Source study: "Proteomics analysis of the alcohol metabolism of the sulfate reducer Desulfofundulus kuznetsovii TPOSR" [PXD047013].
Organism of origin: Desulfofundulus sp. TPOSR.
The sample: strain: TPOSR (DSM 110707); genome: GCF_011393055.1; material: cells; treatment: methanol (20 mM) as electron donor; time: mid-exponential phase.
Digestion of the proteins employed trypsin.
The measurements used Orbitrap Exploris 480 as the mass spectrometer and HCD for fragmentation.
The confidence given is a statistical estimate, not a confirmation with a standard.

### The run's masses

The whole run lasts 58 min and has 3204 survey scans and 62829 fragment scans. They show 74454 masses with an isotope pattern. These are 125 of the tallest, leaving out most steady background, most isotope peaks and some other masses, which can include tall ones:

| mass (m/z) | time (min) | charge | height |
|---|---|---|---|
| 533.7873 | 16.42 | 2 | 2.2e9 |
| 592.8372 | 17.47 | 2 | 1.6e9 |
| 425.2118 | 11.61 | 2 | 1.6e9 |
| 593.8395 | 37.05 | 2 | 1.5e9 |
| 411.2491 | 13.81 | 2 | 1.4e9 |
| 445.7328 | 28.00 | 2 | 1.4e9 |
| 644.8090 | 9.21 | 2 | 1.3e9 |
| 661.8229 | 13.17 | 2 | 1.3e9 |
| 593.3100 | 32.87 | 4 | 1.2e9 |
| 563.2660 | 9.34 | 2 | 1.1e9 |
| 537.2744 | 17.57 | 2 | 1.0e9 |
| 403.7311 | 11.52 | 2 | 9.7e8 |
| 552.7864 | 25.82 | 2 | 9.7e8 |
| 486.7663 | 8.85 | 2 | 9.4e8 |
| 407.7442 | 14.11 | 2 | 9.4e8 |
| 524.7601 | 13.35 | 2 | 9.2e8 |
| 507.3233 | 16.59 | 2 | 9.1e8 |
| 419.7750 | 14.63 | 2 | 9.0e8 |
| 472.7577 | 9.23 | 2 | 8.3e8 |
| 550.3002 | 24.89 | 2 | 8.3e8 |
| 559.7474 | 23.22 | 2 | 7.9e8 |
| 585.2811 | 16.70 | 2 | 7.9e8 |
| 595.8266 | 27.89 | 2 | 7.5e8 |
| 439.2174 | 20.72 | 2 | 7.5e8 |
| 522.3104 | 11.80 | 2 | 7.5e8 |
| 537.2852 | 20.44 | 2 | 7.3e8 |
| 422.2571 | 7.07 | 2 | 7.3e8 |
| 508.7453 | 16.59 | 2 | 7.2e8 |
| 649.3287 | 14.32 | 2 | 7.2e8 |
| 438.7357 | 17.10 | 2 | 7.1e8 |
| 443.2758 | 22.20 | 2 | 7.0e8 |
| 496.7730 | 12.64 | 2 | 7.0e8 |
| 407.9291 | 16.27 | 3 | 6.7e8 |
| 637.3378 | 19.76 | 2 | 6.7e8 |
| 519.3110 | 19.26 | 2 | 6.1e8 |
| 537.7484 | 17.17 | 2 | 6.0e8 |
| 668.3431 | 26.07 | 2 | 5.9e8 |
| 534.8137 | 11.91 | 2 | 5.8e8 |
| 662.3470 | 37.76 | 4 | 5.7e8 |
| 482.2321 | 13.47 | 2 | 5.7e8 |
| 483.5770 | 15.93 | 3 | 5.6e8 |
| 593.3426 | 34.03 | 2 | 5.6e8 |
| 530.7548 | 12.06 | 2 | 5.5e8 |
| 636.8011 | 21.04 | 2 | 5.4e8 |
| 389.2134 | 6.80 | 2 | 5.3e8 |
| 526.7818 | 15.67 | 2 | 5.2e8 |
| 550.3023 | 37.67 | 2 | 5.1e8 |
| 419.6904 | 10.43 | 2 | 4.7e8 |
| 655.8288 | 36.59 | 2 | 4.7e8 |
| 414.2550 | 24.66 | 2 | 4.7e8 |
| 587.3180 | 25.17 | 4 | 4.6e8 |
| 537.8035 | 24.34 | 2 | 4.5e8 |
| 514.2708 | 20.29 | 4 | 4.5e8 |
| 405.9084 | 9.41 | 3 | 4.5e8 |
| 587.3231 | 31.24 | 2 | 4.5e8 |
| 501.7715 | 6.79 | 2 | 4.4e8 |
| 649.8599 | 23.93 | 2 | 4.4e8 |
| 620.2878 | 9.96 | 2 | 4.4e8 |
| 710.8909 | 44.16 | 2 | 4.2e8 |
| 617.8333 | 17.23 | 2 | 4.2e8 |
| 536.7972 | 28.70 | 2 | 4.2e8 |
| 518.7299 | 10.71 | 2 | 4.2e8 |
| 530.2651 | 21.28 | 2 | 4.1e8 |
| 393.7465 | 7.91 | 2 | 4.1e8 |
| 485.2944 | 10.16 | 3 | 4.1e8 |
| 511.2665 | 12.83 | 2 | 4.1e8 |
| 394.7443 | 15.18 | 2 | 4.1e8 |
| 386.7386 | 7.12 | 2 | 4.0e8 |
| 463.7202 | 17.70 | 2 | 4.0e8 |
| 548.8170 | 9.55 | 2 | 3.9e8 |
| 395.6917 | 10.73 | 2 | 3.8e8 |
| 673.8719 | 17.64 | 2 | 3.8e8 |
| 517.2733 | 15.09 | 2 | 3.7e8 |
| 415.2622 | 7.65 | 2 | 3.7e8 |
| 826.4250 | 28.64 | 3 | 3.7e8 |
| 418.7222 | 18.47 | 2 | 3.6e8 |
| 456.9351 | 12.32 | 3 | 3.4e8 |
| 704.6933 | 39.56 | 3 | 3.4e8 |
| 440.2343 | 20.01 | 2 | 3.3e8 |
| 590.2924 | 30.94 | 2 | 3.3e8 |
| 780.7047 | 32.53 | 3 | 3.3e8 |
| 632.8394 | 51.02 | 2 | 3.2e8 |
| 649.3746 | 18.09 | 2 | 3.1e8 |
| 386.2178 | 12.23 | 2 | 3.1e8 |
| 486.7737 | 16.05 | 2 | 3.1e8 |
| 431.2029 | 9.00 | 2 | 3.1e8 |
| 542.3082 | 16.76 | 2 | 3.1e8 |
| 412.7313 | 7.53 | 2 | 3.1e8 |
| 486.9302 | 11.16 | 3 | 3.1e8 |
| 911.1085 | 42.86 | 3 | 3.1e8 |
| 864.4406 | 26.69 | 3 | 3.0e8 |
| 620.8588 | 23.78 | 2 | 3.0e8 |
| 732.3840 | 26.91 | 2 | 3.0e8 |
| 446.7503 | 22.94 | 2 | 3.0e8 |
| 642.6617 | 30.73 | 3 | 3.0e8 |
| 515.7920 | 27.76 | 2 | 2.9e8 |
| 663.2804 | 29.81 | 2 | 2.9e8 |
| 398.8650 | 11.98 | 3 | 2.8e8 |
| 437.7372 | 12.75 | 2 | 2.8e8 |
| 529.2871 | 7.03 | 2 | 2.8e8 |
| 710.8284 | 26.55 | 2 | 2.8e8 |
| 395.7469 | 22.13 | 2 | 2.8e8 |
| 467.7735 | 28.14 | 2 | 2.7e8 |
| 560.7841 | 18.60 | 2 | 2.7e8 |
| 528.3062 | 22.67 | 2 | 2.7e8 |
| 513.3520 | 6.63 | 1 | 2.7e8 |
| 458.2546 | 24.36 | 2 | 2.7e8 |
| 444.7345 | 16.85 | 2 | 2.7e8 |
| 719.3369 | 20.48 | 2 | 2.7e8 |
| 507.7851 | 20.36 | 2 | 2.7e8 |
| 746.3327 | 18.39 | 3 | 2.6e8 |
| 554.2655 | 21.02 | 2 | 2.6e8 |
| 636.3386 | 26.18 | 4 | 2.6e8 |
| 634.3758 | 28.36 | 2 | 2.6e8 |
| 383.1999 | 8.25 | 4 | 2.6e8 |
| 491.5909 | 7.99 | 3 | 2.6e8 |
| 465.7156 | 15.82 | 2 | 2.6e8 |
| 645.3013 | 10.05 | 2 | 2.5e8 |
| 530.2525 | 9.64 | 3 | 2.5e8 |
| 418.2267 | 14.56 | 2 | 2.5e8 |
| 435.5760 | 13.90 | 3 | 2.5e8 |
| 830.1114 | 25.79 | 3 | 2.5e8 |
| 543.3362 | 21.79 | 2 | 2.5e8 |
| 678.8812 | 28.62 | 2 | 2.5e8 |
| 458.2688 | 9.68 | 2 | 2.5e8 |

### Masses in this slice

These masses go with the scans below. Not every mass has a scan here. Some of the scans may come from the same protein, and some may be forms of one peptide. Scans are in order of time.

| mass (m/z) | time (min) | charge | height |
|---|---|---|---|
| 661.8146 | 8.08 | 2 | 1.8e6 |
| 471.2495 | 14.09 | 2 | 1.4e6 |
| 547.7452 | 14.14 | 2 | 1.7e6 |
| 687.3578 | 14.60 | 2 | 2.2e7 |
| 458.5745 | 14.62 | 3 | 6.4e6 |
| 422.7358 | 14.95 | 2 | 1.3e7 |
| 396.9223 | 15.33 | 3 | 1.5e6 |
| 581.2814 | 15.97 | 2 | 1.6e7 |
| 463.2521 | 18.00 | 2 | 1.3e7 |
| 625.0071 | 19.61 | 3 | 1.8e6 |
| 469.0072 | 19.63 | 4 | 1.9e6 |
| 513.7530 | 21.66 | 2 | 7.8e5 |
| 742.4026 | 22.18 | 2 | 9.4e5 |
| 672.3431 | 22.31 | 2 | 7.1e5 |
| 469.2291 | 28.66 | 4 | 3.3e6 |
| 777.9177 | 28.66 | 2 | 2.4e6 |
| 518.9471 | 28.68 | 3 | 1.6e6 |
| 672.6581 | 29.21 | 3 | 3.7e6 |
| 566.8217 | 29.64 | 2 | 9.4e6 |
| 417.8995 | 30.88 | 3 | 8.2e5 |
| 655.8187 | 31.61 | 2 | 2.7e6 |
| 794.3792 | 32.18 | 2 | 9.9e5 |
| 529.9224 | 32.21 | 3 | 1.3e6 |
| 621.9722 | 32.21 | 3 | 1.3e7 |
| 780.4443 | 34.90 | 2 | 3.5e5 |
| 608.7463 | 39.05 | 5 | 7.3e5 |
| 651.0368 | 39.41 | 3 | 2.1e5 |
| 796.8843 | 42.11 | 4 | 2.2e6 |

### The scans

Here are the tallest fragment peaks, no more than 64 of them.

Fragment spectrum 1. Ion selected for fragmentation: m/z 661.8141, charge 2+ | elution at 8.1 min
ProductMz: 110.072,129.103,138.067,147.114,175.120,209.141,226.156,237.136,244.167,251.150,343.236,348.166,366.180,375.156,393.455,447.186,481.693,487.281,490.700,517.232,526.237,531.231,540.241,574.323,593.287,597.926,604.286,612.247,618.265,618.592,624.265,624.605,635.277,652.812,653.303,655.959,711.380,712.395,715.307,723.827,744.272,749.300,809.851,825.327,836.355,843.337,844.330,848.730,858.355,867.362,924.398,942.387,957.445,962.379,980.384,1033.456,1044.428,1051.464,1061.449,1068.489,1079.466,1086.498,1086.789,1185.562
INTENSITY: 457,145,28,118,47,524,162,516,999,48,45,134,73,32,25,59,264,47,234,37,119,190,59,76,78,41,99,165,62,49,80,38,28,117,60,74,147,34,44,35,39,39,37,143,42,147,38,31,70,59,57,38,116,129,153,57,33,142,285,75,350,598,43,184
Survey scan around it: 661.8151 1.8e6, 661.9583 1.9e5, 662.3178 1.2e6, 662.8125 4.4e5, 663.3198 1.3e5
Candidate sequences: {"HVEMDHSGSVPK": 0.99}
Protein: Flavorubredoxin (SAMN02745219_01640, A0A1M6G5M6, Desulfofundulus thermosubterraneus)
Fragment ions: y1 +K (147.114), y2 +P (244.167), y3 +V (343.236), y5 +GS (487.281), y6 +S (574.323), y7 +H (711.380), y9 +MD (957.445), y10 +E (1086.498), y11 +V (1185.562), y11++ (593.287), b2 +HV (237.136), b3 +E (366.180), b5 +MD (612.247), b6 +H (749.300), b6++ (375.156), b8++ +SG (447.186), b9 +S (980.384), b9++ (490.700), b10 +V (1079.466), b10++ (540.241), y1-H2O (129.103), y2-H2O (226.156), y10-H2O (1068.489), b3-H2O (348.166), b9-H2O (962.379), b9-H2O++ (481.693), b10-H2O (1061.449), b10-H2O++ (531.231), a2 (209.141), a10 (1051.464), parent-H2O++ (652.812), parent-NH3++ (653.303), H immonium (110.072)

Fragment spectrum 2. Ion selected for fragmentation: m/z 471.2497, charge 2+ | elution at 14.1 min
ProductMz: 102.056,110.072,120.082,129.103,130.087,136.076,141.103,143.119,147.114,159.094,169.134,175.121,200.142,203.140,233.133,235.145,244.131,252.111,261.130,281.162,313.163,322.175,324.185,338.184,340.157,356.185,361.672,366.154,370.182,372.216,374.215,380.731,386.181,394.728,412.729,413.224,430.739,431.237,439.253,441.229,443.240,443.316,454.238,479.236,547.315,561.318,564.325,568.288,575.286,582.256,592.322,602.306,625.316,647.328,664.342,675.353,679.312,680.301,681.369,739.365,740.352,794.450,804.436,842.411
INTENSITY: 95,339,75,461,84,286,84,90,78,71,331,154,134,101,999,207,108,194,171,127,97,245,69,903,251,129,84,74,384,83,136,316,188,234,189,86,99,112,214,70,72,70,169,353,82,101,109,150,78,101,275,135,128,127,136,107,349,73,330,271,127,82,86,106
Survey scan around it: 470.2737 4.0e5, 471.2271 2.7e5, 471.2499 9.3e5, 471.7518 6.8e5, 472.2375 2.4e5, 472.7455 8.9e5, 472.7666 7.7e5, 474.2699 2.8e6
Candidate sequences: {"M[+15.9949]IINHNIA": 0.99}
Protein: Flagellin (SAMN02745219_02768, A0A1M6K292, Desulfofundulus thermosubterraneus)
Fragment ions: y2 +IA (203.140), y4 +HN (454.238), y5 +N (568.288), y6 +I (681.369), y7 +I (794.450), b2 +M[+15.9949]I (261.130), b3 +I (374.215), b5 +NH (625.316), b5++ (313.163), b6 +N (739.365), b6++ (370.182), y6-NH3 (664.342), b5-CH4SO (561.318), b6-NH3++ (361.672), a2 (233.133), parent-CH4SO++ (439.253), internal-NHN (366.154), internal-INHN (479.236), H immonium (110.072)

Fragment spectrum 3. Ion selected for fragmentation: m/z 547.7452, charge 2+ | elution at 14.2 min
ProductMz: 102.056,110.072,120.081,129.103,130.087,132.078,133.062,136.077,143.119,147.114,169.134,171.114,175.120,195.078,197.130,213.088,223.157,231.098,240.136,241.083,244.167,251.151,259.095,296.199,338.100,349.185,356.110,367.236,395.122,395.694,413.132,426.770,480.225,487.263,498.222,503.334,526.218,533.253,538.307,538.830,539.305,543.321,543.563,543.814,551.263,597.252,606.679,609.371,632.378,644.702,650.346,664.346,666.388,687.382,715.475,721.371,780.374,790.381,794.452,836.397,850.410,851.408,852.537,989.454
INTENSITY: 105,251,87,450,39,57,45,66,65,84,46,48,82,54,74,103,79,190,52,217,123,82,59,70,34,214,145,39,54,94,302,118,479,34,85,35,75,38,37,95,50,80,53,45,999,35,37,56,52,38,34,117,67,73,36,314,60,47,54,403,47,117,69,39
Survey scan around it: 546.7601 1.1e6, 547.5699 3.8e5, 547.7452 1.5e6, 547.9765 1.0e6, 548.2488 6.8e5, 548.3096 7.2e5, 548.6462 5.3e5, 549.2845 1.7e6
Candidate sequences: {"EEDGLAMSSR": 0.99}
Protein: Pantothenate synthetase (panC, A0A1M6DZG7, Desulfofundulus thermosubterraneus)
Fragment ions: y1 +R (175.120), y3 +SS (349.185), y4 +M (480.225), y5 +A (551.263), y6 +L (664.346), y7 +G (721.371), y8 +D (836.397), b2 +EE (259.095), y5-H2O (533.253), b2-H2O (241.083), b3-H2O (356.110), b4-H2O (413.132), b5-H2O (526.218), b6-H2O (597.252), a1 (102.056), a2 (231.098), internal-GL-CO (143.119), internal-GL (171.114)

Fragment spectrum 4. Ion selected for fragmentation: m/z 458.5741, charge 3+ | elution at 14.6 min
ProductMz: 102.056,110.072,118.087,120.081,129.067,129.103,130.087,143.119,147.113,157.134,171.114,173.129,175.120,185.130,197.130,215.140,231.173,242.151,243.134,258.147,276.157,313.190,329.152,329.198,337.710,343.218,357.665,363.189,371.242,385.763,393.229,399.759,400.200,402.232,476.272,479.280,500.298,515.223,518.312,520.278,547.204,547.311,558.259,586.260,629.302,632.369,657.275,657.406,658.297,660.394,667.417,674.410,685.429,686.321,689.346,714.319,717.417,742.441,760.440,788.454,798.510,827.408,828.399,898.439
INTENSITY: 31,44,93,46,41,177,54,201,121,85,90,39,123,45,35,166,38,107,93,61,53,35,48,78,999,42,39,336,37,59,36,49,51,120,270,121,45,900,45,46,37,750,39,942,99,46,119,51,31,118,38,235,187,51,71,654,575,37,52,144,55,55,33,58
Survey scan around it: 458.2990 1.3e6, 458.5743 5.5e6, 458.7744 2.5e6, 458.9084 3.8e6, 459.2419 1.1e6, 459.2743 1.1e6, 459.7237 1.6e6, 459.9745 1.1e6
Candidate sequences: {"RAGDDAAGLAISEK": 0.99}
Protein: Flagellin (SAMN02745219_02768, A0A1M6K292, Desulfofundulus thermosubterraneus)
Fragment ions: y1 +K (147.113), y2 +E (276.157), y3 +S (363.189), y4 +I (476.272), y5 +A (547.311), y6 +L (660.394), y7 +G (717.417), y8 +A (788.454), b4 (400.200), b5 +D (515.223), b6 +A (586.260), b7++ +A (329.152), b8 +G (714.319), b8++ (357.665), b9 +L (827.408), b10 +A (898.439), y1-H2O (129.103), y1-NH3 (130.087), y2-H2O (258.147), a8 (686.321), internal-AG (129.067), internal-GL-CO (143.119), internal-LA-CO (157.134), internal-GL (171.114), internal-LA (185.130), internal-AGL (242.151), internal-AAGL (313.190), E immonium (102.056)

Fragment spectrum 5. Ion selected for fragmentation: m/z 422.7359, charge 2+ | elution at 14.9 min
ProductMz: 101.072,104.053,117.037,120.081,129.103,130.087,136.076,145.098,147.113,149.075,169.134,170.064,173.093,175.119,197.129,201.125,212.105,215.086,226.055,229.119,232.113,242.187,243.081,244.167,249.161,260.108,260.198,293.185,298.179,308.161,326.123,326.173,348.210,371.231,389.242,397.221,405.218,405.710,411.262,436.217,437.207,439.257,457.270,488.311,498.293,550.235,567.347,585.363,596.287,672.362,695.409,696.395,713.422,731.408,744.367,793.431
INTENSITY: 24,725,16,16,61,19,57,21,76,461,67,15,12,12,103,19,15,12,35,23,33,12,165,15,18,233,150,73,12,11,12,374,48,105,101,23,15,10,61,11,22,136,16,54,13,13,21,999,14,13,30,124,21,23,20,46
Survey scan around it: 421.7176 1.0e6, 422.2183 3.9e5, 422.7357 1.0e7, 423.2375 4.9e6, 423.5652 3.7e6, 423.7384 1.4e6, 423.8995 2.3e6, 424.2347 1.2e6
Candidate sequences: {"MQPVEIK": 0.99}
Protein: Flavorubredoxin (SAMN02745219_01640, A0A1M6G5M6, Desulfofundulus thermosubterraneus)
Fragment ions: y1 +K (147.113), y2 +I (260.198), y3 +E (389.242), y4 +V (488.311), y5 +P (585.363), y5++ (293.185), y6 +Q (713.422), b2 +MQ (260.108), y1-H2O (129.103), y1-NH3 (130.087), y2-H2O (242.187), y3-H2O (371.231), y5-H2O (567.347), y6-H2O (695.409), y6-NH3 (696.395), y6-H2O++ (348.210), b2-NH3 (243.081), a2 (232.113), internal-PV-CO (169.134), internal-PV (197.129), internal-VE-CO (201.125), internal-VE (229.119), internal-PVE-H2O (308.161), internal-PVE (326.173), internal-PVEI (439.257), Q immonium (101.072), M immonium (104.053)

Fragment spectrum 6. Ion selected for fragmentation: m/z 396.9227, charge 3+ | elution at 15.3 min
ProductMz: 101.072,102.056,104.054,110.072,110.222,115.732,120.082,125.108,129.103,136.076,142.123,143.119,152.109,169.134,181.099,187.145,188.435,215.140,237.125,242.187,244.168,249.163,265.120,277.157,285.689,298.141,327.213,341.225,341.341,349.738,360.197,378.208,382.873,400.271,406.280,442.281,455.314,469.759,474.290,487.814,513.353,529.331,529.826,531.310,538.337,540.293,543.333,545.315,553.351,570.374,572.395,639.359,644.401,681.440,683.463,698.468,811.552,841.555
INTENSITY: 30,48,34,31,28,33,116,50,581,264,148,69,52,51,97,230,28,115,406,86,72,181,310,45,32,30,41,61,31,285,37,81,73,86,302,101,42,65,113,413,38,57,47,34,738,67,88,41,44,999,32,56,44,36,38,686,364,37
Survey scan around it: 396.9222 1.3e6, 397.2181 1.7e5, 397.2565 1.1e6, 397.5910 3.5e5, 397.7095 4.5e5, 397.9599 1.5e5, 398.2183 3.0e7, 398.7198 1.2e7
Candidate sequences: {"LTYLKGLRPK": 0.99}
Protein: Flavorubredoxin (SAMN02745219_01640, A0A1M6G5M6, Desulfofundulus thermosubterraneus)
Fragment ions: y2 +PK (244.168), y3 +R (400.271), y4 +L (513.353), y5 +G (570.374), y5++ (285.689), y6 +K (698.468), y6++ (349.738), y7 +L (811.552), y7++ (406.280), y8++ +Y (487.814), y9++ +T (538.337), b2 +LT (215.140), b3 +Y (378.208), y1-H2O (129.103), y5-NH3 (553.351), y6-NH3 (681.440), y6-NH3++ (341.225), y9-H2O++ (529.331), y9-NH3++ (529.826), b3-H2O (360.197), a2 (187.145), internal-TY-CO (237.125), internal-LK (242.187), internal-YL-CO (249.163), internal-TY (265.120), internal-YL (277.157), internal-GLR (327.213), internal-KGLR (455.314), Y immonium (136.076)

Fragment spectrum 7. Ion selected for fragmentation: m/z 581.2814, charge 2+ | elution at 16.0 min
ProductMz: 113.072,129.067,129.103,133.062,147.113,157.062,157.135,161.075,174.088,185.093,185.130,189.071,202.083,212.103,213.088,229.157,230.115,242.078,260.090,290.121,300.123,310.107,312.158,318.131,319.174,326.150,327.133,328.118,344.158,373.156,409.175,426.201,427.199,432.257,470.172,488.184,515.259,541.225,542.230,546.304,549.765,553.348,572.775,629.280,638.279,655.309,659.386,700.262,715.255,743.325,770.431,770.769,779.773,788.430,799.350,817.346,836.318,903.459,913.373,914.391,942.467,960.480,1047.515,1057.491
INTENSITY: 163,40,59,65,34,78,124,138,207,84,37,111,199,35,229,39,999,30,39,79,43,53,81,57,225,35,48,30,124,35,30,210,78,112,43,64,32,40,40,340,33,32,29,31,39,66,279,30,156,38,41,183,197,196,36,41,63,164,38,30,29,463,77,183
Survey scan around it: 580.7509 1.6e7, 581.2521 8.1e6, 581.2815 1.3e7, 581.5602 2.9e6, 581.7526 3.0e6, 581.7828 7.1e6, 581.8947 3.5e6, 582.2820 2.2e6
Candidate sequences: {"NSGDELNIGSR": 0.99}
Protein: Flavorubredoxin (SAMN02745219_01640, A0A1M6G5M6, Desulfofundulus thermosubterraneus)
Fragment ions: y3 +GSR (319.174), y4 +I (432.257), y5 +N (546.304), y6 +L (659.386), y7 +E (788.430), y8 +D (903.459), y9 +G (960.480), y10 +S (1047.515), b2 +NS (202.083), y9-H2O (942.467), y10-H2O++ (515.259), b3-NH3 (242.078), a2 (174.088), parent-NH3++ (572.775), internal-SGD (260.090)

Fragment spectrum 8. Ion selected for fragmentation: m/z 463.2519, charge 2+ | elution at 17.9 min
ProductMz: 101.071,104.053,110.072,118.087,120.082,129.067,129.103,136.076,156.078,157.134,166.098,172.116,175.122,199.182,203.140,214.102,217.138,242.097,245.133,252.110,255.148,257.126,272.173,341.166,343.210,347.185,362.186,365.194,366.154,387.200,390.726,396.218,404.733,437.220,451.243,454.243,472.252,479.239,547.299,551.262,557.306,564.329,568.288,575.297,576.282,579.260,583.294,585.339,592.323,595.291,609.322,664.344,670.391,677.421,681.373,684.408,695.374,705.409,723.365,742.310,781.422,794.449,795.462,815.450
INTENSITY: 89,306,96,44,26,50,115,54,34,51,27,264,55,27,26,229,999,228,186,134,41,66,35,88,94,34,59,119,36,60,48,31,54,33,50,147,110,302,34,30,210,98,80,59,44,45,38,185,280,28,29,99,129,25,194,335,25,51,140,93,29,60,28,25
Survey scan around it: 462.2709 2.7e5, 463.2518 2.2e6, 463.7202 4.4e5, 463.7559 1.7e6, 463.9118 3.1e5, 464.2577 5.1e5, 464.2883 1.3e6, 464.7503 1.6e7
Compared with scan 2, this peptide measures about 16.00 Da lighter. The peaks in common include scan 2's y2, y4, y5, y6 and y7. Shifted by that mass, divided by the ion's charge: that scan's b2 to 245.133, b5 to 609.322, b6 to 723.365, b6++ to 362.186.
Candidate sequences: {"MIINHNIA": 0.99}
Protein: Flagellin (SAMN02745219_02768, A0A1M6K292, Desulfofundulus thermosubterraneus)
Fragment ions: y2 +IA (203.140), y4 +HN (454.243), y5 +N (568.288), y6 +I (681.373), y7 +I (794.449), b2 +MI (245.133), b5 +INH (609.322), b6 +N (723.365), b6++ (362.186), y4-NH3 (437.220), y5-NH3 (551.262), y6-NH3 (664.344), a2 (217.138), a6 (695.374), internal-INH (365.194), internal-NHN (366.154), internal-INHN (479.239), M immonium (104.053), H immonium (110.072)

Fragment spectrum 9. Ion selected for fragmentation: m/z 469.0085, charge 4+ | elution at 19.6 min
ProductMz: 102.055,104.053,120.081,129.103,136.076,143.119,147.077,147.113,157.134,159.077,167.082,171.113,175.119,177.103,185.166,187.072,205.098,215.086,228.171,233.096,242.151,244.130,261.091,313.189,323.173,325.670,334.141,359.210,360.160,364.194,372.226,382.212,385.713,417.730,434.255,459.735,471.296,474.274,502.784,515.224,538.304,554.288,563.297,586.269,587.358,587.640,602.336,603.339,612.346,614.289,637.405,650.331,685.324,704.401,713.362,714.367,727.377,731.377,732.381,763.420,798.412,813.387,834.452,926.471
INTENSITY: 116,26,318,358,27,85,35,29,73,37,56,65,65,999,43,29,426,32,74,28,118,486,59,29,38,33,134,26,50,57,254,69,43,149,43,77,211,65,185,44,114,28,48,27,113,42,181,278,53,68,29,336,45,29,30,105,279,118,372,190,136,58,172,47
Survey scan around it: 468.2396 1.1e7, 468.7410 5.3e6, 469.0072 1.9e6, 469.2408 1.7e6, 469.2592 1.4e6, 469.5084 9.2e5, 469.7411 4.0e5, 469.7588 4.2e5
Candidate sequences: {"IVRAGDDAAGLAISEKMR": 0.99}
Protein: Flagellin (SAMN02745219_02768, A0A1M6K292, Desulfofundulus thermosubterraneus)
Fragment ions: y1 +R (175.119), y3 +KM (434.255), y4 +E (563.297), y5 +S (650.331), y5++ (325.670), y6 +I (763.420), y6++ (382.212), y7 +A (834.452), y7++ (417.730), y8++ +L (474.274), y9++ +G (502.784), y10++ +A (538.304), y16+++ (554.288), b6 (612.346), b7 +D (727.377), b7++ (364.194), b8 +A (798.412), b10 +AG (926.471), b13-H2O++ (603.339), a2 (185.166), internal-AGL (242.151), internal-AAGL (313.189), E immonium (102.055), M immonium (104.053)

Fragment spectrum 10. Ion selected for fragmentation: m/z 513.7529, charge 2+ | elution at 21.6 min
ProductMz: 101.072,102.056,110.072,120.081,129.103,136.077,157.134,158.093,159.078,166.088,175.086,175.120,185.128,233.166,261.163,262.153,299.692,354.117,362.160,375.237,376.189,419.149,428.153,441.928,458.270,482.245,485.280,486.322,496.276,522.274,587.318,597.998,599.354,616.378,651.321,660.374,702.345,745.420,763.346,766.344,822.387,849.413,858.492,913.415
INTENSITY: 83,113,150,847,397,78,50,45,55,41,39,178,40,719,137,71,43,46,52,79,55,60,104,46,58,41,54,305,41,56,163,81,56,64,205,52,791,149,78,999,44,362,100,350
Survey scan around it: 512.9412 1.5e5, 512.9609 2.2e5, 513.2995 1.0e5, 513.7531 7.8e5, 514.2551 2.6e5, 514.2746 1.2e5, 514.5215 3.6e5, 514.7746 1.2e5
Candidate sequences: {"LFDEM[+15.9949]LSR": 0.99}
Protein: Flavorubredoxin (SAMN02745219_01640, A0A1M6G5M6, Desulfofundulus thermosubterraneus)
Fragment ions: y1 +R (175.120), y2 +S (262.153), y3 +L (375.237), y4 +M[+15.9949] (522.274), y5 +E (651.321), y6 +D (766.344), y7 +F (913.415), b2 +LF (261.163), b3 +D (376.189), y1-NH3 (158.093), y5-CH4SO (587.318), y6-CH4SO (702.345), y7-CH4SO (849.413), a2 (233.166), E immonium (102.056), F immonium (120.081)

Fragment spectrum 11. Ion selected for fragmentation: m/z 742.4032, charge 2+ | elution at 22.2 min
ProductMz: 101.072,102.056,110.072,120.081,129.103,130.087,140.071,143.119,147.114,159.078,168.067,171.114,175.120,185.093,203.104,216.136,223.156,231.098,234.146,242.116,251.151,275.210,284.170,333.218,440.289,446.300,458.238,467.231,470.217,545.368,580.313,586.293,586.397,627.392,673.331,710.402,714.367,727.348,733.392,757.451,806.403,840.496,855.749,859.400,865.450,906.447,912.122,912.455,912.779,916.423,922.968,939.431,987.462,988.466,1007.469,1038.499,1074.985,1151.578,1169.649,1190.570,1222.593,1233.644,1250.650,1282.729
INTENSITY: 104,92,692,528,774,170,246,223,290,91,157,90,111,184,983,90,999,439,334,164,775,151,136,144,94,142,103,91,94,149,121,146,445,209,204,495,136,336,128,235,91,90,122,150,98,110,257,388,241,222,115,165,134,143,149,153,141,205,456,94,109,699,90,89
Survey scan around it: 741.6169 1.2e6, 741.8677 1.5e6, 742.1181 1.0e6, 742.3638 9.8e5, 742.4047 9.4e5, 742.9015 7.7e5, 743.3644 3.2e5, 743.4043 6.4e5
Candidate sequences: {"HISEIM[+15.9949]PDVLVSK": 0.90}
Protein: Flavorubredoxin (SAMN02745219_01640, A0A1M6G5M6, Desulfofundulus thermosubterraneus)
Fragment ions: y1 +K (147.114), y2 +S (234.146), y3 +V (333.218), y4 +L (446.300), y5 +V (545.368), y7 +PD (757.451), y11 (1233.644), b2 +HI (251.151), b4 +SE (467.231), b5 +I (580.313), b6 +M[+15.9949] (727.348), b8 +PD (939.431), b8++ (470.217), b9 +V (1038.499), b10 +L (1151.578), b11 +V (1250.650), y1-H2O (129.103), y1-NH3 (130.087), y2-H2O (216.136), y11-CH4SO (1169.649), y12-CH4SO (1282.729), a2 (223.156), parent-CH4SO++ (710.402), parent-H2O++ (733.392), E immonium (102.056), H immonium (110.072)

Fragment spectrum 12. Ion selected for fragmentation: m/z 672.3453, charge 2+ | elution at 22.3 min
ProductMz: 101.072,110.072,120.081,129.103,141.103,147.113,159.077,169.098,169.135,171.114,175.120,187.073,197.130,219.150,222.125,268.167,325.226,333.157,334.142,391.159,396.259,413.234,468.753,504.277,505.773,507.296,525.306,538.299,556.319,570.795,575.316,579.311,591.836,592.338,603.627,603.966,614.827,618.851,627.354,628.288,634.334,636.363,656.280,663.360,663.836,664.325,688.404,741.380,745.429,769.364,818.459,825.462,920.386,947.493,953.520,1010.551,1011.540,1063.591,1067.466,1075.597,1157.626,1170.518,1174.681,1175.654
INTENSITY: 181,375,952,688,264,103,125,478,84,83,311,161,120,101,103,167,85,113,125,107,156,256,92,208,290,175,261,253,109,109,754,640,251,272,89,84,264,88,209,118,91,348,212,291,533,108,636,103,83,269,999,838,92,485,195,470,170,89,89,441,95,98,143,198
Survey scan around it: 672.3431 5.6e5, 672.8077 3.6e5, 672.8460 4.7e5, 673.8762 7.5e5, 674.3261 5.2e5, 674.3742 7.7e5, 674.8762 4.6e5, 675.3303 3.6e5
Candidate sequences: {"DAFGQHIASIER": 0.99}
Protein: Flavorubredoxin (SAMN02745219_01640, A0A1M6G5M6, Desulfofundulus thermosubterraneus)
Fragment ions: y1 +R (175.120), y4 +SIE (504.277), y5 +A (575.316), y6 +I (688.404), y7 +H (825.462), y7++ (413.234), y8 +Q (953.520), y9 +G (1010.551), y9++ (505.773), y10 +F (1157.626), y10++ (579.311), y11++ +A (614.827), b2 +DA (187.073), b3 +F (334.142), b4 +G (391.159), b6 +QH (656.280), b7 +I (769.364), y8-NH3++ (468.753), y10-NH3++ (570.795), a2 (159.077), a6 (628.288), parent-NH3++ (663.836), internal-FGQ (333.157), Q immonium (101.072), H immonium (110.072), F immonium (120.081)

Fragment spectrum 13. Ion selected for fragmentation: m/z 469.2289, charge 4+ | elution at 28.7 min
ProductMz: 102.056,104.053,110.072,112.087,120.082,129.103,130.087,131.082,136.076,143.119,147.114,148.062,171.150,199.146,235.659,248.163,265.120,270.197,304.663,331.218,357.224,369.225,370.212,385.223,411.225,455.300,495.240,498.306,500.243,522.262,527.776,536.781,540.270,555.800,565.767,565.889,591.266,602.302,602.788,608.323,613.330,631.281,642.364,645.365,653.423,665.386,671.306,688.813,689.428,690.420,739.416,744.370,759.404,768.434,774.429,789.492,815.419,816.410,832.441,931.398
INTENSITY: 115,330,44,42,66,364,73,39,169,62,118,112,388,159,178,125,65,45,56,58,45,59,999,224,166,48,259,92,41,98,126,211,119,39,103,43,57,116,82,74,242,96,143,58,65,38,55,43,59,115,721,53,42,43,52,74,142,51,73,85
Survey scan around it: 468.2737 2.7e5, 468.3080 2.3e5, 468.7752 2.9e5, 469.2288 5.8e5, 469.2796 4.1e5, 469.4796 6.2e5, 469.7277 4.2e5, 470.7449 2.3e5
Candidate sequences: unknown

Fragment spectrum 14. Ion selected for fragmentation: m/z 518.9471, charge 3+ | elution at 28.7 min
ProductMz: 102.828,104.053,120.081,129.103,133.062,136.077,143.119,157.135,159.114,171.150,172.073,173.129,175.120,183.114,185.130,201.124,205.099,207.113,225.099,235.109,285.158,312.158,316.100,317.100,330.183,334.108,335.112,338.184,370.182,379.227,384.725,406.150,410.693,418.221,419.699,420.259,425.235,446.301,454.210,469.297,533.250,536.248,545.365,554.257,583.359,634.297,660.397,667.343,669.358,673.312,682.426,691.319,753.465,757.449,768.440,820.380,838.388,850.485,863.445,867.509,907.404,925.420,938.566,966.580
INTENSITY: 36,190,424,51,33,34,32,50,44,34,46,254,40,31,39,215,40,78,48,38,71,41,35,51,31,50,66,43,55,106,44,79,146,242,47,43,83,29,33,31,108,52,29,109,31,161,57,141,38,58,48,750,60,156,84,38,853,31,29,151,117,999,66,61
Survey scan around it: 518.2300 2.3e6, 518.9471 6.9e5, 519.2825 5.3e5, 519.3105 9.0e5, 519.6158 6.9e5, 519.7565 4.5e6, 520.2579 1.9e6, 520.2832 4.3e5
Relative to scan 11, this peptide measures about 71.03 Da heavier. The peaks in common include scan 11's y4, y5 and y7.
Candidate sequences: {"SHISEIMPDVLVSK": 0.90}
Protein: Flavorubredoxin (SAMN02745219_01640, A0A1M6G5M6, Desulfofundulus thermosubterraneus)
Fragment ions: y4 (446.301), y5 +V (545.365), y6 +D (660.397), y7 +P (757.449), y7++ (379.227), b2 +SH (225.099), b3 +I (338.184), b5 +SE (554.257), b6 +I (667.343), y1-H2O (129.103), b5-H2O (536.248), M immonium (104.053)

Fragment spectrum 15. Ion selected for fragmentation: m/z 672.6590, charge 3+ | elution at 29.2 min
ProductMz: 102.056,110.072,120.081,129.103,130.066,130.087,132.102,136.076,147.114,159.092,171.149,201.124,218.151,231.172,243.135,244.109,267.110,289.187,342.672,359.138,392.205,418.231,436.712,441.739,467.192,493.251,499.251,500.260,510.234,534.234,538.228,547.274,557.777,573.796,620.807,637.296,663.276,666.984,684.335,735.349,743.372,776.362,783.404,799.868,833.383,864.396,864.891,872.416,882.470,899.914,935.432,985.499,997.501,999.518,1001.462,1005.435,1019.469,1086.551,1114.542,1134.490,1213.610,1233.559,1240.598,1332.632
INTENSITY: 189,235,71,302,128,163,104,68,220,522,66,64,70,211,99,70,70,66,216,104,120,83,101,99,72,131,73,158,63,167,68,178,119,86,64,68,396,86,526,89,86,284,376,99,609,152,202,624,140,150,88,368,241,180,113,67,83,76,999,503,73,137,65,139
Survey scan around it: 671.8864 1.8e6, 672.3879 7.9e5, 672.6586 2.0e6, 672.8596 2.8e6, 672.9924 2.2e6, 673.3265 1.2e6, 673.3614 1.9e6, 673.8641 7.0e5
Candidate sequences: {"RFDDELGWDVVHEEAAK": 0.99}
Protein: Flavorubredoxin (SAMN02745219_01640, A0A1M6G5M6, Desulfofundulus thermosubterraneus)
Fragment ions: y1 +K (147.114), y2 +A (218.151), y3 +A (289.187), y4 +E (418.231), y5 +E (547.274), y6 +H (684.335), y6++ (342.672), y7 +V (783.404), y7++ (392.205), y8 +V (882.470), y8++ (441.739), y9 +D (997.501), y9++ (499.251), y11 +GW (1240.598), y11++ (620.807), b4 (534.234), b5 +E (663.276), b6 +L (776.362), b7 +G (833.383), b8 +W (1019.469), b8++ (510.234), b9 +D (1134.490), b10 +V (1233.559), b11 +V (1332.632), b12++ +H (735.349), b13++ +E (799.868), b14++ +E (864.396), b15++ +A (899.914), b16++ +A (935.432), y1-H2O (129.103), y1-NH3 (130.087), y2-NH3 (201.124), b8-H2O (1001.462), parent-NH3+++ (666.984), internal-EL (243.135), internal-GW (244.109), internal-HE (267.110), internal-GWD (359.138), internal-HEEA (467.192), E immonium (102.056), H immonium (110.072), F immonium (120.081), W immonium (159.092), b14++ 13C (864.891)

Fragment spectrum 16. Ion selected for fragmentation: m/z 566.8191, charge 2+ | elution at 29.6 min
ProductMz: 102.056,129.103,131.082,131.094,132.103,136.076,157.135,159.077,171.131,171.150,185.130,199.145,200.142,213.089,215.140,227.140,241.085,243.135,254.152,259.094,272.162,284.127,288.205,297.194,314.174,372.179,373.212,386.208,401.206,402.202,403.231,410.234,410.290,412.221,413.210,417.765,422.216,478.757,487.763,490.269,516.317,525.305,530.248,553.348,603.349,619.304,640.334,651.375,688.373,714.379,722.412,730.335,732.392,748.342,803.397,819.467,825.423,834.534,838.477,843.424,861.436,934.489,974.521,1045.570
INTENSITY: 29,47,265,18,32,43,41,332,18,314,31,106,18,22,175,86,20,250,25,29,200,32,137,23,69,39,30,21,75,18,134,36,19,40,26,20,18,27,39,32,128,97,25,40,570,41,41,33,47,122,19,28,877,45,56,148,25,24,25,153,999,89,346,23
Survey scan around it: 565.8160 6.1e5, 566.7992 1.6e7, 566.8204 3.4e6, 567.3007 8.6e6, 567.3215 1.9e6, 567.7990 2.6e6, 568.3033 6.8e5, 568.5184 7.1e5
Candidate sequences: {"VVDPAKIDYL": 0.85, "something unlisted": 0.15}
Protein: Flavorubredoxin (SAMN02745219_01640, A0A1M6G5M6, Desulfofundulus thermosubterraneus)
Fragment ions: y1 +L (132.103), y5 (651.375), y6 +A (722.412), y7 +P (819.467), y7++ (410.234), y8 +D (934.489), b2 +VV (199.145), b3 +D (314.174), b8 (838.477), a2 (171.150), Y immonium (136.076)

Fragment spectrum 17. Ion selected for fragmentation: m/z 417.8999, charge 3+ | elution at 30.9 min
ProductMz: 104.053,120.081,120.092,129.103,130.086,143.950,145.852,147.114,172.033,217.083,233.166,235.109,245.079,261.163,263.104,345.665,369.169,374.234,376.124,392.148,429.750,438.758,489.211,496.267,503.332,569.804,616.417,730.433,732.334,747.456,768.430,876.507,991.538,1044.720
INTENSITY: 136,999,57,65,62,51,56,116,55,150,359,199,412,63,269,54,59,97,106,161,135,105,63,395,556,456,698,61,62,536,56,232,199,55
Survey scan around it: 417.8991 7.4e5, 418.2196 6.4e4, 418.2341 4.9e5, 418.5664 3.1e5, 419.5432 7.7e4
Compared with scan 10, the neutral mass is about 225.19 Da heavier. Recurring here: that scan's b2. Shifted by that mass: that scan's y4 to 747.456 (y6 here), y5 to 876.507 (y7 here), y6 to 991.538 (y8 here).
Candidate sequences: {"LFDEMLSRIK": 0.99}
Protein: Flavorubredoxin (SAMN02745219_01640, A0A1M6G5M6, Desulfofundulus thermosubterraneus)
Fragment ions: y1 +K (147.114), y4 +SRI (503.332), y5 +L (616.417), y6 +M (747.456), y6++ (374.234), y7 +E (876.507), y7++ (438.758), y8 +D (991.538), y8++ (496.267), y9++ +F (569.804), b2 +LF (261.163), y1-H2O (129.103), y1-NH3 (130.086), y6-NH3 (730.433), y7-H2O++ (429.750), a2 (233.166), internal-DE-CO (217.083), internal-FD-CO (235.109), internal-DE (245.079), internal-FD (263.104), internal-FDE (392.148), M immonium (104.053), F immonium (120.081)

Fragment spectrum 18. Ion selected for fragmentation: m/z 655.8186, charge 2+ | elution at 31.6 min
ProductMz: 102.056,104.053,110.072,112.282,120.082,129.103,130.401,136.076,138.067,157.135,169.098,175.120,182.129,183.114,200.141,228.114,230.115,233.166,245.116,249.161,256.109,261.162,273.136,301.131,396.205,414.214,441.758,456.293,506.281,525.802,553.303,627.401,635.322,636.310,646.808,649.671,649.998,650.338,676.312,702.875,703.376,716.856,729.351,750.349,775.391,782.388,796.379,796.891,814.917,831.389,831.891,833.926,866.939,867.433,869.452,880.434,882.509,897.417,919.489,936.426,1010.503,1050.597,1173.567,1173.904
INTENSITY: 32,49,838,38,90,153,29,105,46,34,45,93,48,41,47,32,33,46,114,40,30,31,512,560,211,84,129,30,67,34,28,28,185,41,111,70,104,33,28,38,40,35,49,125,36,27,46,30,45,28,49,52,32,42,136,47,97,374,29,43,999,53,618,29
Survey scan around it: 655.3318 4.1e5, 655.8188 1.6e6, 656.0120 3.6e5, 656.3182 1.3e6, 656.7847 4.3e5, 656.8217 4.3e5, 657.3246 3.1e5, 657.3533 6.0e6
Candidate sequences: {"HYLFDEMLSR": 0.99}
Protein: Flavorubredoxin (SAMN02745219_01640, A0A1M6G5M6, Desulfofundulus thermosubterraneus)
Fragment ions: y1 +R (175.120), y4 +MLS (506.281), y5 +E (635.322), y6 +D (750.349), y7 +F (897.417), y8 +L (1010.503), y9 +Y (1173.567), b2 +HY (301.131), b3 +L (414.214), b5 +FD (676.312), b3-H2O (396.205), a2 (273.136), parent-H2O++ (646.808), internal-LF-CO (233.166), internal-LF (261.162), E immonium (102.056), M immonium (104.053), H immonium (110.072), F immonium (120.082), Y immonium (136.076)

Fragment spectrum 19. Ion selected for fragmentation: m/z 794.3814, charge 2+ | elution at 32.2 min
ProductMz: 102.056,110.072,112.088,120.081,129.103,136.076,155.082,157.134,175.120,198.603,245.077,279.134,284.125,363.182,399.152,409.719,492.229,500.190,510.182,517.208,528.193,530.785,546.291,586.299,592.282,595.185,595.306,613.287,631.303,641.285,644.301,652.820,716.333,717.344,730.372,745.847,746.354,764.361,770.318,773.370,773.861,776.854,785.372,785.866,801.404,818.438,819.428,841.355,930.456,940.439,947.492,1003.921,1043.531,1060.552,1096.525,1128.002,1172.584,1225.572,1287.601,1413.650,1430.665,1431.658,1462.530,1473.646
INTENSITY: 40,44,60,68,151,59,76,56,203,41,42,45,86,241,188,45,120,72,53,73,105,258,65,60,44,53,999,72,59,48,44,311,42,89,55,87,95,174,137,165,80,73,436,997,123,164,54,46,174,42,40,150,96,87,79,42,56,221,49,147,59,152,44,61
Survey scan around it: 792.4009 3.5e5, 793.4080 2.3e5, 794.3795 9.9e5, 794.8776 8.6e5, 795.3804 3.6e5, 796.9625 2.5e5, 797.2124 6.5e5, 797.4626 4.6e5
Candidate sequences: {"PGEDELEAVREMGR": 0.99}
Protein: Flavorubredoxin (SAMN02745219_01640, A0A1M6G5M6, Desulfofundulus thermosubterraneus)
Fragment ions: y1 +R (175.120), y3 +MG (363.182), y4 +E (492.229), y7 +AVR (818.438), y7++ (409.719), y9 +LE (1060.552), y9++ (530.785), y10++ +E (595.306), y11++ +D (652.820), y12++ +E (717.344), y13++ +G (745.847), b2 +PG (155.082), b3 +E (284.125), b4 +D (399.152), b5 +E (528.193), b6 +L (641.285), b7 +E (770.318), b8 +A (841.355), b9 +V (940.439), b10 +R (1096.525), b11 +E (1225.572), b11++ (613.287), b13 +MG (1413.650), y5-NH3 (631.303), y6-NH3 (730.372), y7-NH3 (801.404), y8-NH3 (930.456), y9-NH3 (1043.531), y10-NH3 (1172.584), y10-H2O++ (586.299), y11-NH3 (1287.601), y11-NH3++ (644.301), y13-NH3 (1473.646), b5-H2O (510.182), parent-H2O++ (785.372), parent-NH3++ (785.866), internal-ED (245.077), E immonium (102.056), R-NH3 immonium (112.088), y13++ 13C (746.354)

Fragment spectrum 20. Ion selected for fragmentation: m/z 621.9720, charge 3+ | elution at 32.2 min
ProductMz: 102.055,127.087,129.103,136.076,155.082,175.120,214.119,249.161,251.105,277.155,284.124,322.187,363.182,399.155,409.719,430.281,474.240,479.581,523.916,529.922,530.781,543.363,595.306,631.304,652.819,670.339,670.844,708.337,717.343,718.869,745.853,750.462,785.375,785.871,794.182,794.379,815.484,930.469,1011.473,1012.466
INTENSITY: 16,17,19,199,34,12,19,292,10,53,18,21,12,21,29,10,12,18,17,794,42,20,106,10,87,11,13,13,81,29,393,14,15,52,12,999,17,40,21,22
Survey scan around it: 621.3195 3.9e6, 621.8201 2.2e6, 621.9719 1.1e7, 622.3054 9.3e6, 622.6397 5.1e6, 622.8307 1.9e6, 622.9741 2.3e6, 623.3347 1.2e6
Compared with scan 19, this peptide measures about 276.15 Da heavier. Shared peaks include scan 19's y1, y3, y7++, y9++, y10++, y11++, y12++ and y13++.
Candidate sequences: {"YIPGEDELEAVREMGR": 0.99}
Protein: Flavorubredoxin (SAMN02745219_01640, A0A1M6G5M6, Desulfofundulus thermosubterraneus)
Fragment ions: y1 +R (175.120), y3 +MG (363.182), y7++ (409.719), y8++ +E (474.240), y9++ +L (530.781), y10++ +E (595.306), y11++ +D (652.819), y12++ +E (717.343), y13++ +G (745.853), y14++ +P (794.379), y14+++ (529.922), b2 +YI (277.155), y5-NH3 (631.304), y12-H2O++ (708.337), y14-H2O++ (785.375), y14-NH3++ (785.871), a2 (249.161), internal-PG-CO (127.087), internal-PG (155.082), internal-PGE (284.124), internal-PGED (399.155), E immonium (102.055), Y immonium (136.076)

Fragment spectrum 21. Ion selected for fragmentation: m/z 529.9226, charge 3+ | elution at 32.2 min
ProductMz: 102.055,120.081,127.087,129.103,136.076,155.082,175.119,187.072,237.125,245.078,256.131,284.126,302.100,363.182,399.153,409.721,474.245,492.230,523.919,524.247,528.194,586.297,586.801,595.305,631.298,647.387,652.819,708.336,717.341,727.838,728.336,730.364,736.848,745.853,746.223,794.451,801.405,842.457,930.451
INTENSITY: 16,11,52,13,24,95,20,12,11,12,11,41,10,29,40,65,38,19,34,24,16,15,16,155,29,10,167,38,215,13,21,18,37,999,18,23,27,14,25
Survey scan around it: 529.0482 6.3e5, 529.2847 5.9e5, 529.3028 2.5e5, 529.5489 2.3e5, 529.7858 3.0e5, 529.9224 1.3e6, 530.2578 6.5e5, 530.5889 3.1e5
The same neutral mass as scan 19, in a different charge state and at about the same time. Shared peaks include scan 19's y1, y3, y4, y7++, y10++, y11++, y12++ and y13++.
Candidate sequences: {"PGEDELEAVREMGR": 0.99}
Protein: Flavorubredoxin (SAMN02745219_01640, A0A1M6G5M6, Desulfofundulus thermosubterraneus)
Fragment ions: y1 +R (175.119), y3 +MG (363.182), y4 +E (492.230), y7++ +AVR (409.721), y8++ +E (474.245), y10++ +EL (595.305), y11++ +D (652.819), y12++ +E (717.341), y13++ +G (745.853), b2 +PG (155.082), b3 +E (284.126), b4 +D (399.153), b5 +E (528.194), y5-NH3 (631.298), y6-NH3 (730.364), y7-NH3 (801.405), y8-NH3 (930.451), y10-H2O++ (586.297), y12-H2O++ (708.336), y13-H2O++ (736.848), a2 (127.087), a3 (256.131), parent-H2O+++ (523.919), parent-NH3+++ (524.247), internal-GE (187.072), internal-ED (245.078), internal-GED (302.100), E immonium (102.055), y10-H2O++ 13C (586.801)

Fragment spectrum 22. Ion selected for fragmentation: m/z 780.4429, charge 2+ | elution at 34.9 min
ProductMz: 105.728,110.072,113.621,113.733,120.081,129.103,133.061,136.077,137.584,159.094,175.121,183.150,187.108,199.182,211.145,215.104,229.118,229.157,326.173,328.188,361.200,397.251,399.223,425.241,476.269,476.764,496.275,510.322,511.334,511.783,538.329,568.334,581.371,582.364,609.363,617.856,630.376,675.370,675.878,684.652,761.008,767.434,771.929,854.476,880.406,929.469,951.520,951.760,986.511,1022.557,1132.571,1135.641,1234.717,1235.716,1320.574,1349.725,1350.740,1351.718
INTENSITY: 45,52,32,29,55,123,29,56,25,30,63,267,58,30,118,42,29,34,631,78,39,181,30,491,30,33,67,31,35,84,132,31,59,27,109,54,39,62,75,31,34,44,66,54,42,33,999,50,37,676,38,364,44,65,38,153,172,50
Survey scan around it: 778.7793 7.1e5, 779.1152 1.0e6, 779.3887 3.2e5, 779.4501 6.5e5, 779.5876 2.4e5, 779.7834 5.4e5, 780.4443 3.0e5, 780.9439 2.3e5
Candidate sequences: {"PIDVIAPSHGVIWR": 0.99}
Protein: Flavorubredoxin (SAMN02745219_01640, A0A1M6G5M6, Desulfofundulus thermosubterraneus)
Fragment ions: y1 +R (175.121), y2 +W (361.200), y5 +GVI (630.376), y6 +H (767.434), y7 +S (854.476), y8 +P (951.520), y8++ (476.269), y9 +A (1022.557), y9++ (511.783), y10 +I (1135.641), y11 +V (1234.717), y11++ (617.856), y12 +D (1349.725), y12++ (675.370), b2 +PI (211.145), b3 +D (326.173), b4 +V (425.241), b5 +I (538.329), b6 +A (609.363), a2 (183.150), a6 (581.371), parent-NH3++ (771.929), internal-DV-CO (187.108), internal-DV (215.104), internal-ID (229.118), internal-IDV (328.188), internal-DVIA (399.223), H immonium (110.072), W immonium (159.094), y12++ 13C (675.878), y11 13C (1235.716), y12 13C (1350.740)

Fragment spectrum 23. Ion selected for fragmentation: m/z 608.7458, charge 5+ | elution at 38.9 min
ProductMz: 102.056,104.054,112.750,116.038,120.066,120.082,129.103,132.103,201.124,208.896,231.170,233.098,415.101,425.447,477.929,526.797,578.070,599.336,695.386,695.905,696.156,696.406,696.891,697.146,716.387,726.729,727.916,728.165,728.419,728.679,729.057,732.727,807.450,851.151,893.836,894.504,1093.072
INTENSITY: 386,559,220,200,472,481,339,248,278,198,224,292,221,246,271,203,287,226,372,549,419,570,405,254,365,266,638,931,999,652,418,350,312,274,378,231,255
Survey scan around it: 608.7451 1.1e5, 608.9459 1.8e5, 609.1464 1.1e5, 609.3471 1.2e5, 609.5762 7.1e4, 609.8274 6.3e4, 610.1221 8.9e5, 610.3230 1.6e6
Candidate sequences: unassigned

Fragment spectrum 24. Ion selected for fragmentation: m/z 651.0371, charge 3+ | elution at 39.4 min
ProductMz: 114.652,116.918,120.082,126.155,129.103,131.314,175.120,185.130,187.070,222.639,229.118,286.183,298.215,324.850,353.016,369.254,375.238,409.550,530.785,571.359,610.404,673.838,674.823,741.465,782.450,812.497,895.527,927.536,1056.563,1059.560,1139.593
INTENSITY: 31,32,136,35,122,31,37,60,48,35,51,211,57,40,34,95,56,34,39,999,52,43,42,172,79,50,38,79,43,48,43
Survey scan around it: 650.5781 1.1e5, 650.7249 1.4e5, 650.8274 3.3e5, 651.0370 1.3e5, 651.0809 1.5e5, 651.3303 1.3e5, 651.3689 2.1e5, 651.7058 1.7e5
Candidate sequences: {"IALALQDGLEDAGIPVTVR": 0.99}
Protein: Flavorubredoxin (SAMN02745219_01640, A0A1M6G5M6, Desulfofundulus thermosubterraneus)
Fragment ions: y1 +R (175.120), y3 +TV (375.238), y5 +PV (571.359), y5++ (286.183), y7 +GI (741.465), y8 +A (812.497), y9 +D (927.536), y10 +E (1056.563), b2 +IA (185.130), b3 +L (298.215), b4 +A (369.254), b6 +LQ (610.404), b8 +DG (782.450), b9 +L (895.527), b11 +ED (1139.593)

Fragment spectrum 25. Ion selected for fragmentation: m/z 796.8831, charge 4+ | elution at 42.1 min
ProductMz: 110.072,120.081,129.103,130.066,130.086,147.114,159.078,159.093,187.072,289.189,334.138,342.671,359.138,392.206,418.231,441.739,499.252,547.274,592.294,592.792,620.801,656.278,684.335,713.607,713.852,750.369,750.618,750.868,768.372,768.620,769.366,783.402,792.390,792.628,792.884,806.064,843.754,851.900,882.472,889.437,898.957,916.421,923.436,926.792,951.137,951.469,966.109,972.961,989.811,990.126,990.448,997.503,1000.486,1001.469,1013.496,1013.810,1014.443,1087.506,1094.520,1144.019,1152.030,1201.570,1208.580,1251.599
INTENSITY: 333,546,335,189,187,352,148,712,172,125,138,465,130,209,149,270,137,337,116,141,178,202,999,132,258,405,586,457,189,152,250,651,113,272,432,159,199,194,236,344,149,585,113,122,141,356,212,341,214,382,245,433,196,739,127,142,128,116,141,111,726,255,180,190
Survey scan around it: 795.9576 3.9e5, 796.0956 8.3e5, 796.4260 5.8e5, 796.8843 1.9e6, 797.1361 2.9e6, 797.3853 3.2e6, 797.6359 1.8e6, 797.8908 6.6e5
Against scan 15, this peptide measures about 1168.55 Da heavier. Recurring here: that scan's y6++, y7, y7++, y8, y8++, y9, y9++ and y11++. Shifted by that mass, divided by the ion's charge: that scan's b8++ to 1094.520 (b19++ here).
Candidate sequences: {"DAFGQHIASIERFDDELGWDVVHEEAAK": 0.99}
Protein: Flavorubredoxin (SAMN02745219_01640, A0A1M6G5M6, Desulfofundulus thermosubterraneus)
Fragment ions: y1 +K (147.114), y3 +AA (289.189), y4 +E (418.231), y5 +E (547.274), y6 +H (684.335), y6++ (342.671), y7 +V (783.402), y7++ (392.206), y8 +V (882.472), y8++ (441.739), y9 +D (997.503), y9++ (499.252), y10++ +W (592.294), y11++ +G (620.801), y21++ (1208.580), y21+++ (806.064), y22+++ +I (843.754), y23+++ +H (889.437), y25+++ +GQ (951.137), y26++++ +F (750.369), b2 +DA (187.072), b3 +F (334.138), b6 +GQH (656.278), b7 +I (769.366), b15++ (851.900), b16++ +E (916.421), b17++ +L (972.961), b18++ +G (1001.469), b19++ +W (1094.520), b20++ +D (1152.030), b21++ +V (1201.570), b25+++ (966.109), y1-H2O (129.103), y1-NH3 (130.086), a2 (159.078), parent-H2O++++ (792.390), parent-NH3++++ (792.628), internal-GWD (359.138), H immonium (110.072), F immonium (120.081), W immonium (159.093), y10++ 13C (592.792), y26++++ 13C (750.618), y26++++ 13C2 (750.868), parent-NH3++++ 13C (792.884), y25+++ 13C (951.469)

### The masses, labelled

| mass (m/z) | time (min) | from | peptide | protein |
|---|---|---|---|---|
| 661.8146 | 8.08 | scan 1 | HVEMDHSGSVPK | Flavorubredoxin (A0A1M6G5M6) |
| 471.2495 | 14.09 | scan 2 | M[+15.9949]IINHNIA | Flagellin (A0A1M6K292) |
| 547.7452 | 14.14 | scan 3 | EEDGLAMSSR | panC |
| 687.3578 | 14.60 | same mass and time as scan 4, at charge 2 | RAGDDAAGLAISEK | Flagellin (A0A1M6K292) |
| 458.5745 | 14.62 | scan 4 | RAGDDAAGLAISEK | Flagellin (A0A1M6K292) |
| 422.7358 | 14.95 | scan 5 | MQPVEIK | Flavorubredoxin (A0A1M6G5M6) |
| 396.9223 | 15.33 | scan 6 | LTYLKGLRPK | Flavorubredoxin (A0A1M6G5M6) |
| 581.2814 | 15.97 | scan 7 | NSGDELNIGSR | Flavorubredoxin (A0A1M6G5M6) |
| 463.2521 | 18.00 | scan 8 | MIINHNIA | Flagellin (A0A1M6K292) |
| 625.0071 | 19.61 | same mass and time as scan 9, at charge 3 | IVRAGDDAAGLAISEKMR | Flagellin (A0A1M6K292) |
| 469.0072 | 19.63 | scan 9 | IVRAGDDAAGLAISEKMR | Flagellin (A0A1M6K292) |
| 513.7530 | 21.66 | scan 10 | LFDEM[+15.9949]LSR | Flavorubredoxin (A0A1M6G5M6) |
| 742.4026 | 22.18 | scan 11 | HISEIM[+15.9949]PDVLVSK | Flavorubredoxin (A0A1M6G5M6) |
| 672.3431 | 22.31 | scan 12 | DAFGQHIASIER | Flavorubredoxin (A0A1M6G5M6) |
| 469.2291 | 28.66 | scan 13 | no label | - |
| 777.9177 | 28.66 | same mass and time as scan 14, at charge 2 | SHISEIMPDVLVSK | Flavorubredoxin (A0A1M6G5M6) |
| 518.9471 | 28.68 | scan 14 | SHISEIMPDVLVSK | Flavorubredoxin (A0A1M6G5M6) |
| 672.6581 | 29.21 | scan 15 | RFDDELGWDVVHEEAAK | Flavorubredoxin (A0A1M6G5M6) |
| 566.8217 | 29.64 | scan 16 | VVDPAKIDYL | Flavorubredoxin (A0A1M6G5M6) |
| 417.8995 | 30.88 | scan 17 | LFDEMLSRIK | Flavorubredoxin (A0A1M6G5M6) |
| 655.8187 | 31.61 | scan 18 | HYLFDEMLSR | Flavorubredoxin (A0A1M6G5M6) |
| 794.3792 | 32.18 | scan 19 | PGEDELEAVREMGR | Flavorubredoxin (A0A1M6G5M6) |
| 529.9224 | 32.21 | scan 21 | PGEDELEAVREMGR | Flavorubredoxin (A0A1M6G5M6) |
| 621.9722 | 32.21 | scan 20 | YIPGEDELEAVREMGR | Flavorubredoxin (A0A1M6G5M6) |
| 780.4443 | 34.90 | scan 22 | PIDVIAPSHGVIWR | Flavorubredoxin (A0A1M6G5M6) |
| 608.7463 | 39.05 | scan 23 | no label | - |
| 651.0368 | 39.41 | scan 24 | IALALQDGLEDAGIPVTVR | Flavorubredoxin (A0A1M6G5M6) |
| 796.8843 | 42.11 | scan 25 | DAFGQHIASIERFDDELGWDVVHEEAAK | Flavorubredoxin (A0A1M6G5M6) |

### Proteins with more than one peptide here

- Scans 1, 5, 6, 7, 10, 11, 12, 14, 15, 16, 17, 18, 19, 20, 21, 22, 24 and 25: 17 peptides of Flavorubredoxin (SAMN02745219_01640, A0A1M6G5M6, Desulfofundulus thermosubterraneus). These scans cover residues 1-7, 52-63, 65-74, 78-89, 123-133, 163-190, 214-227, 263-281, 286-299, 320-329 and 369-384 of its 390 residues.
- Scans 2, 4, 8 and 9: 3 peptides of Flagellin (SAMN02745219_02768, A0A1M6K292, Desulfofundulus thermosubterraneus). These scans cover residues 1-8 and 36-53 of its 399 residues.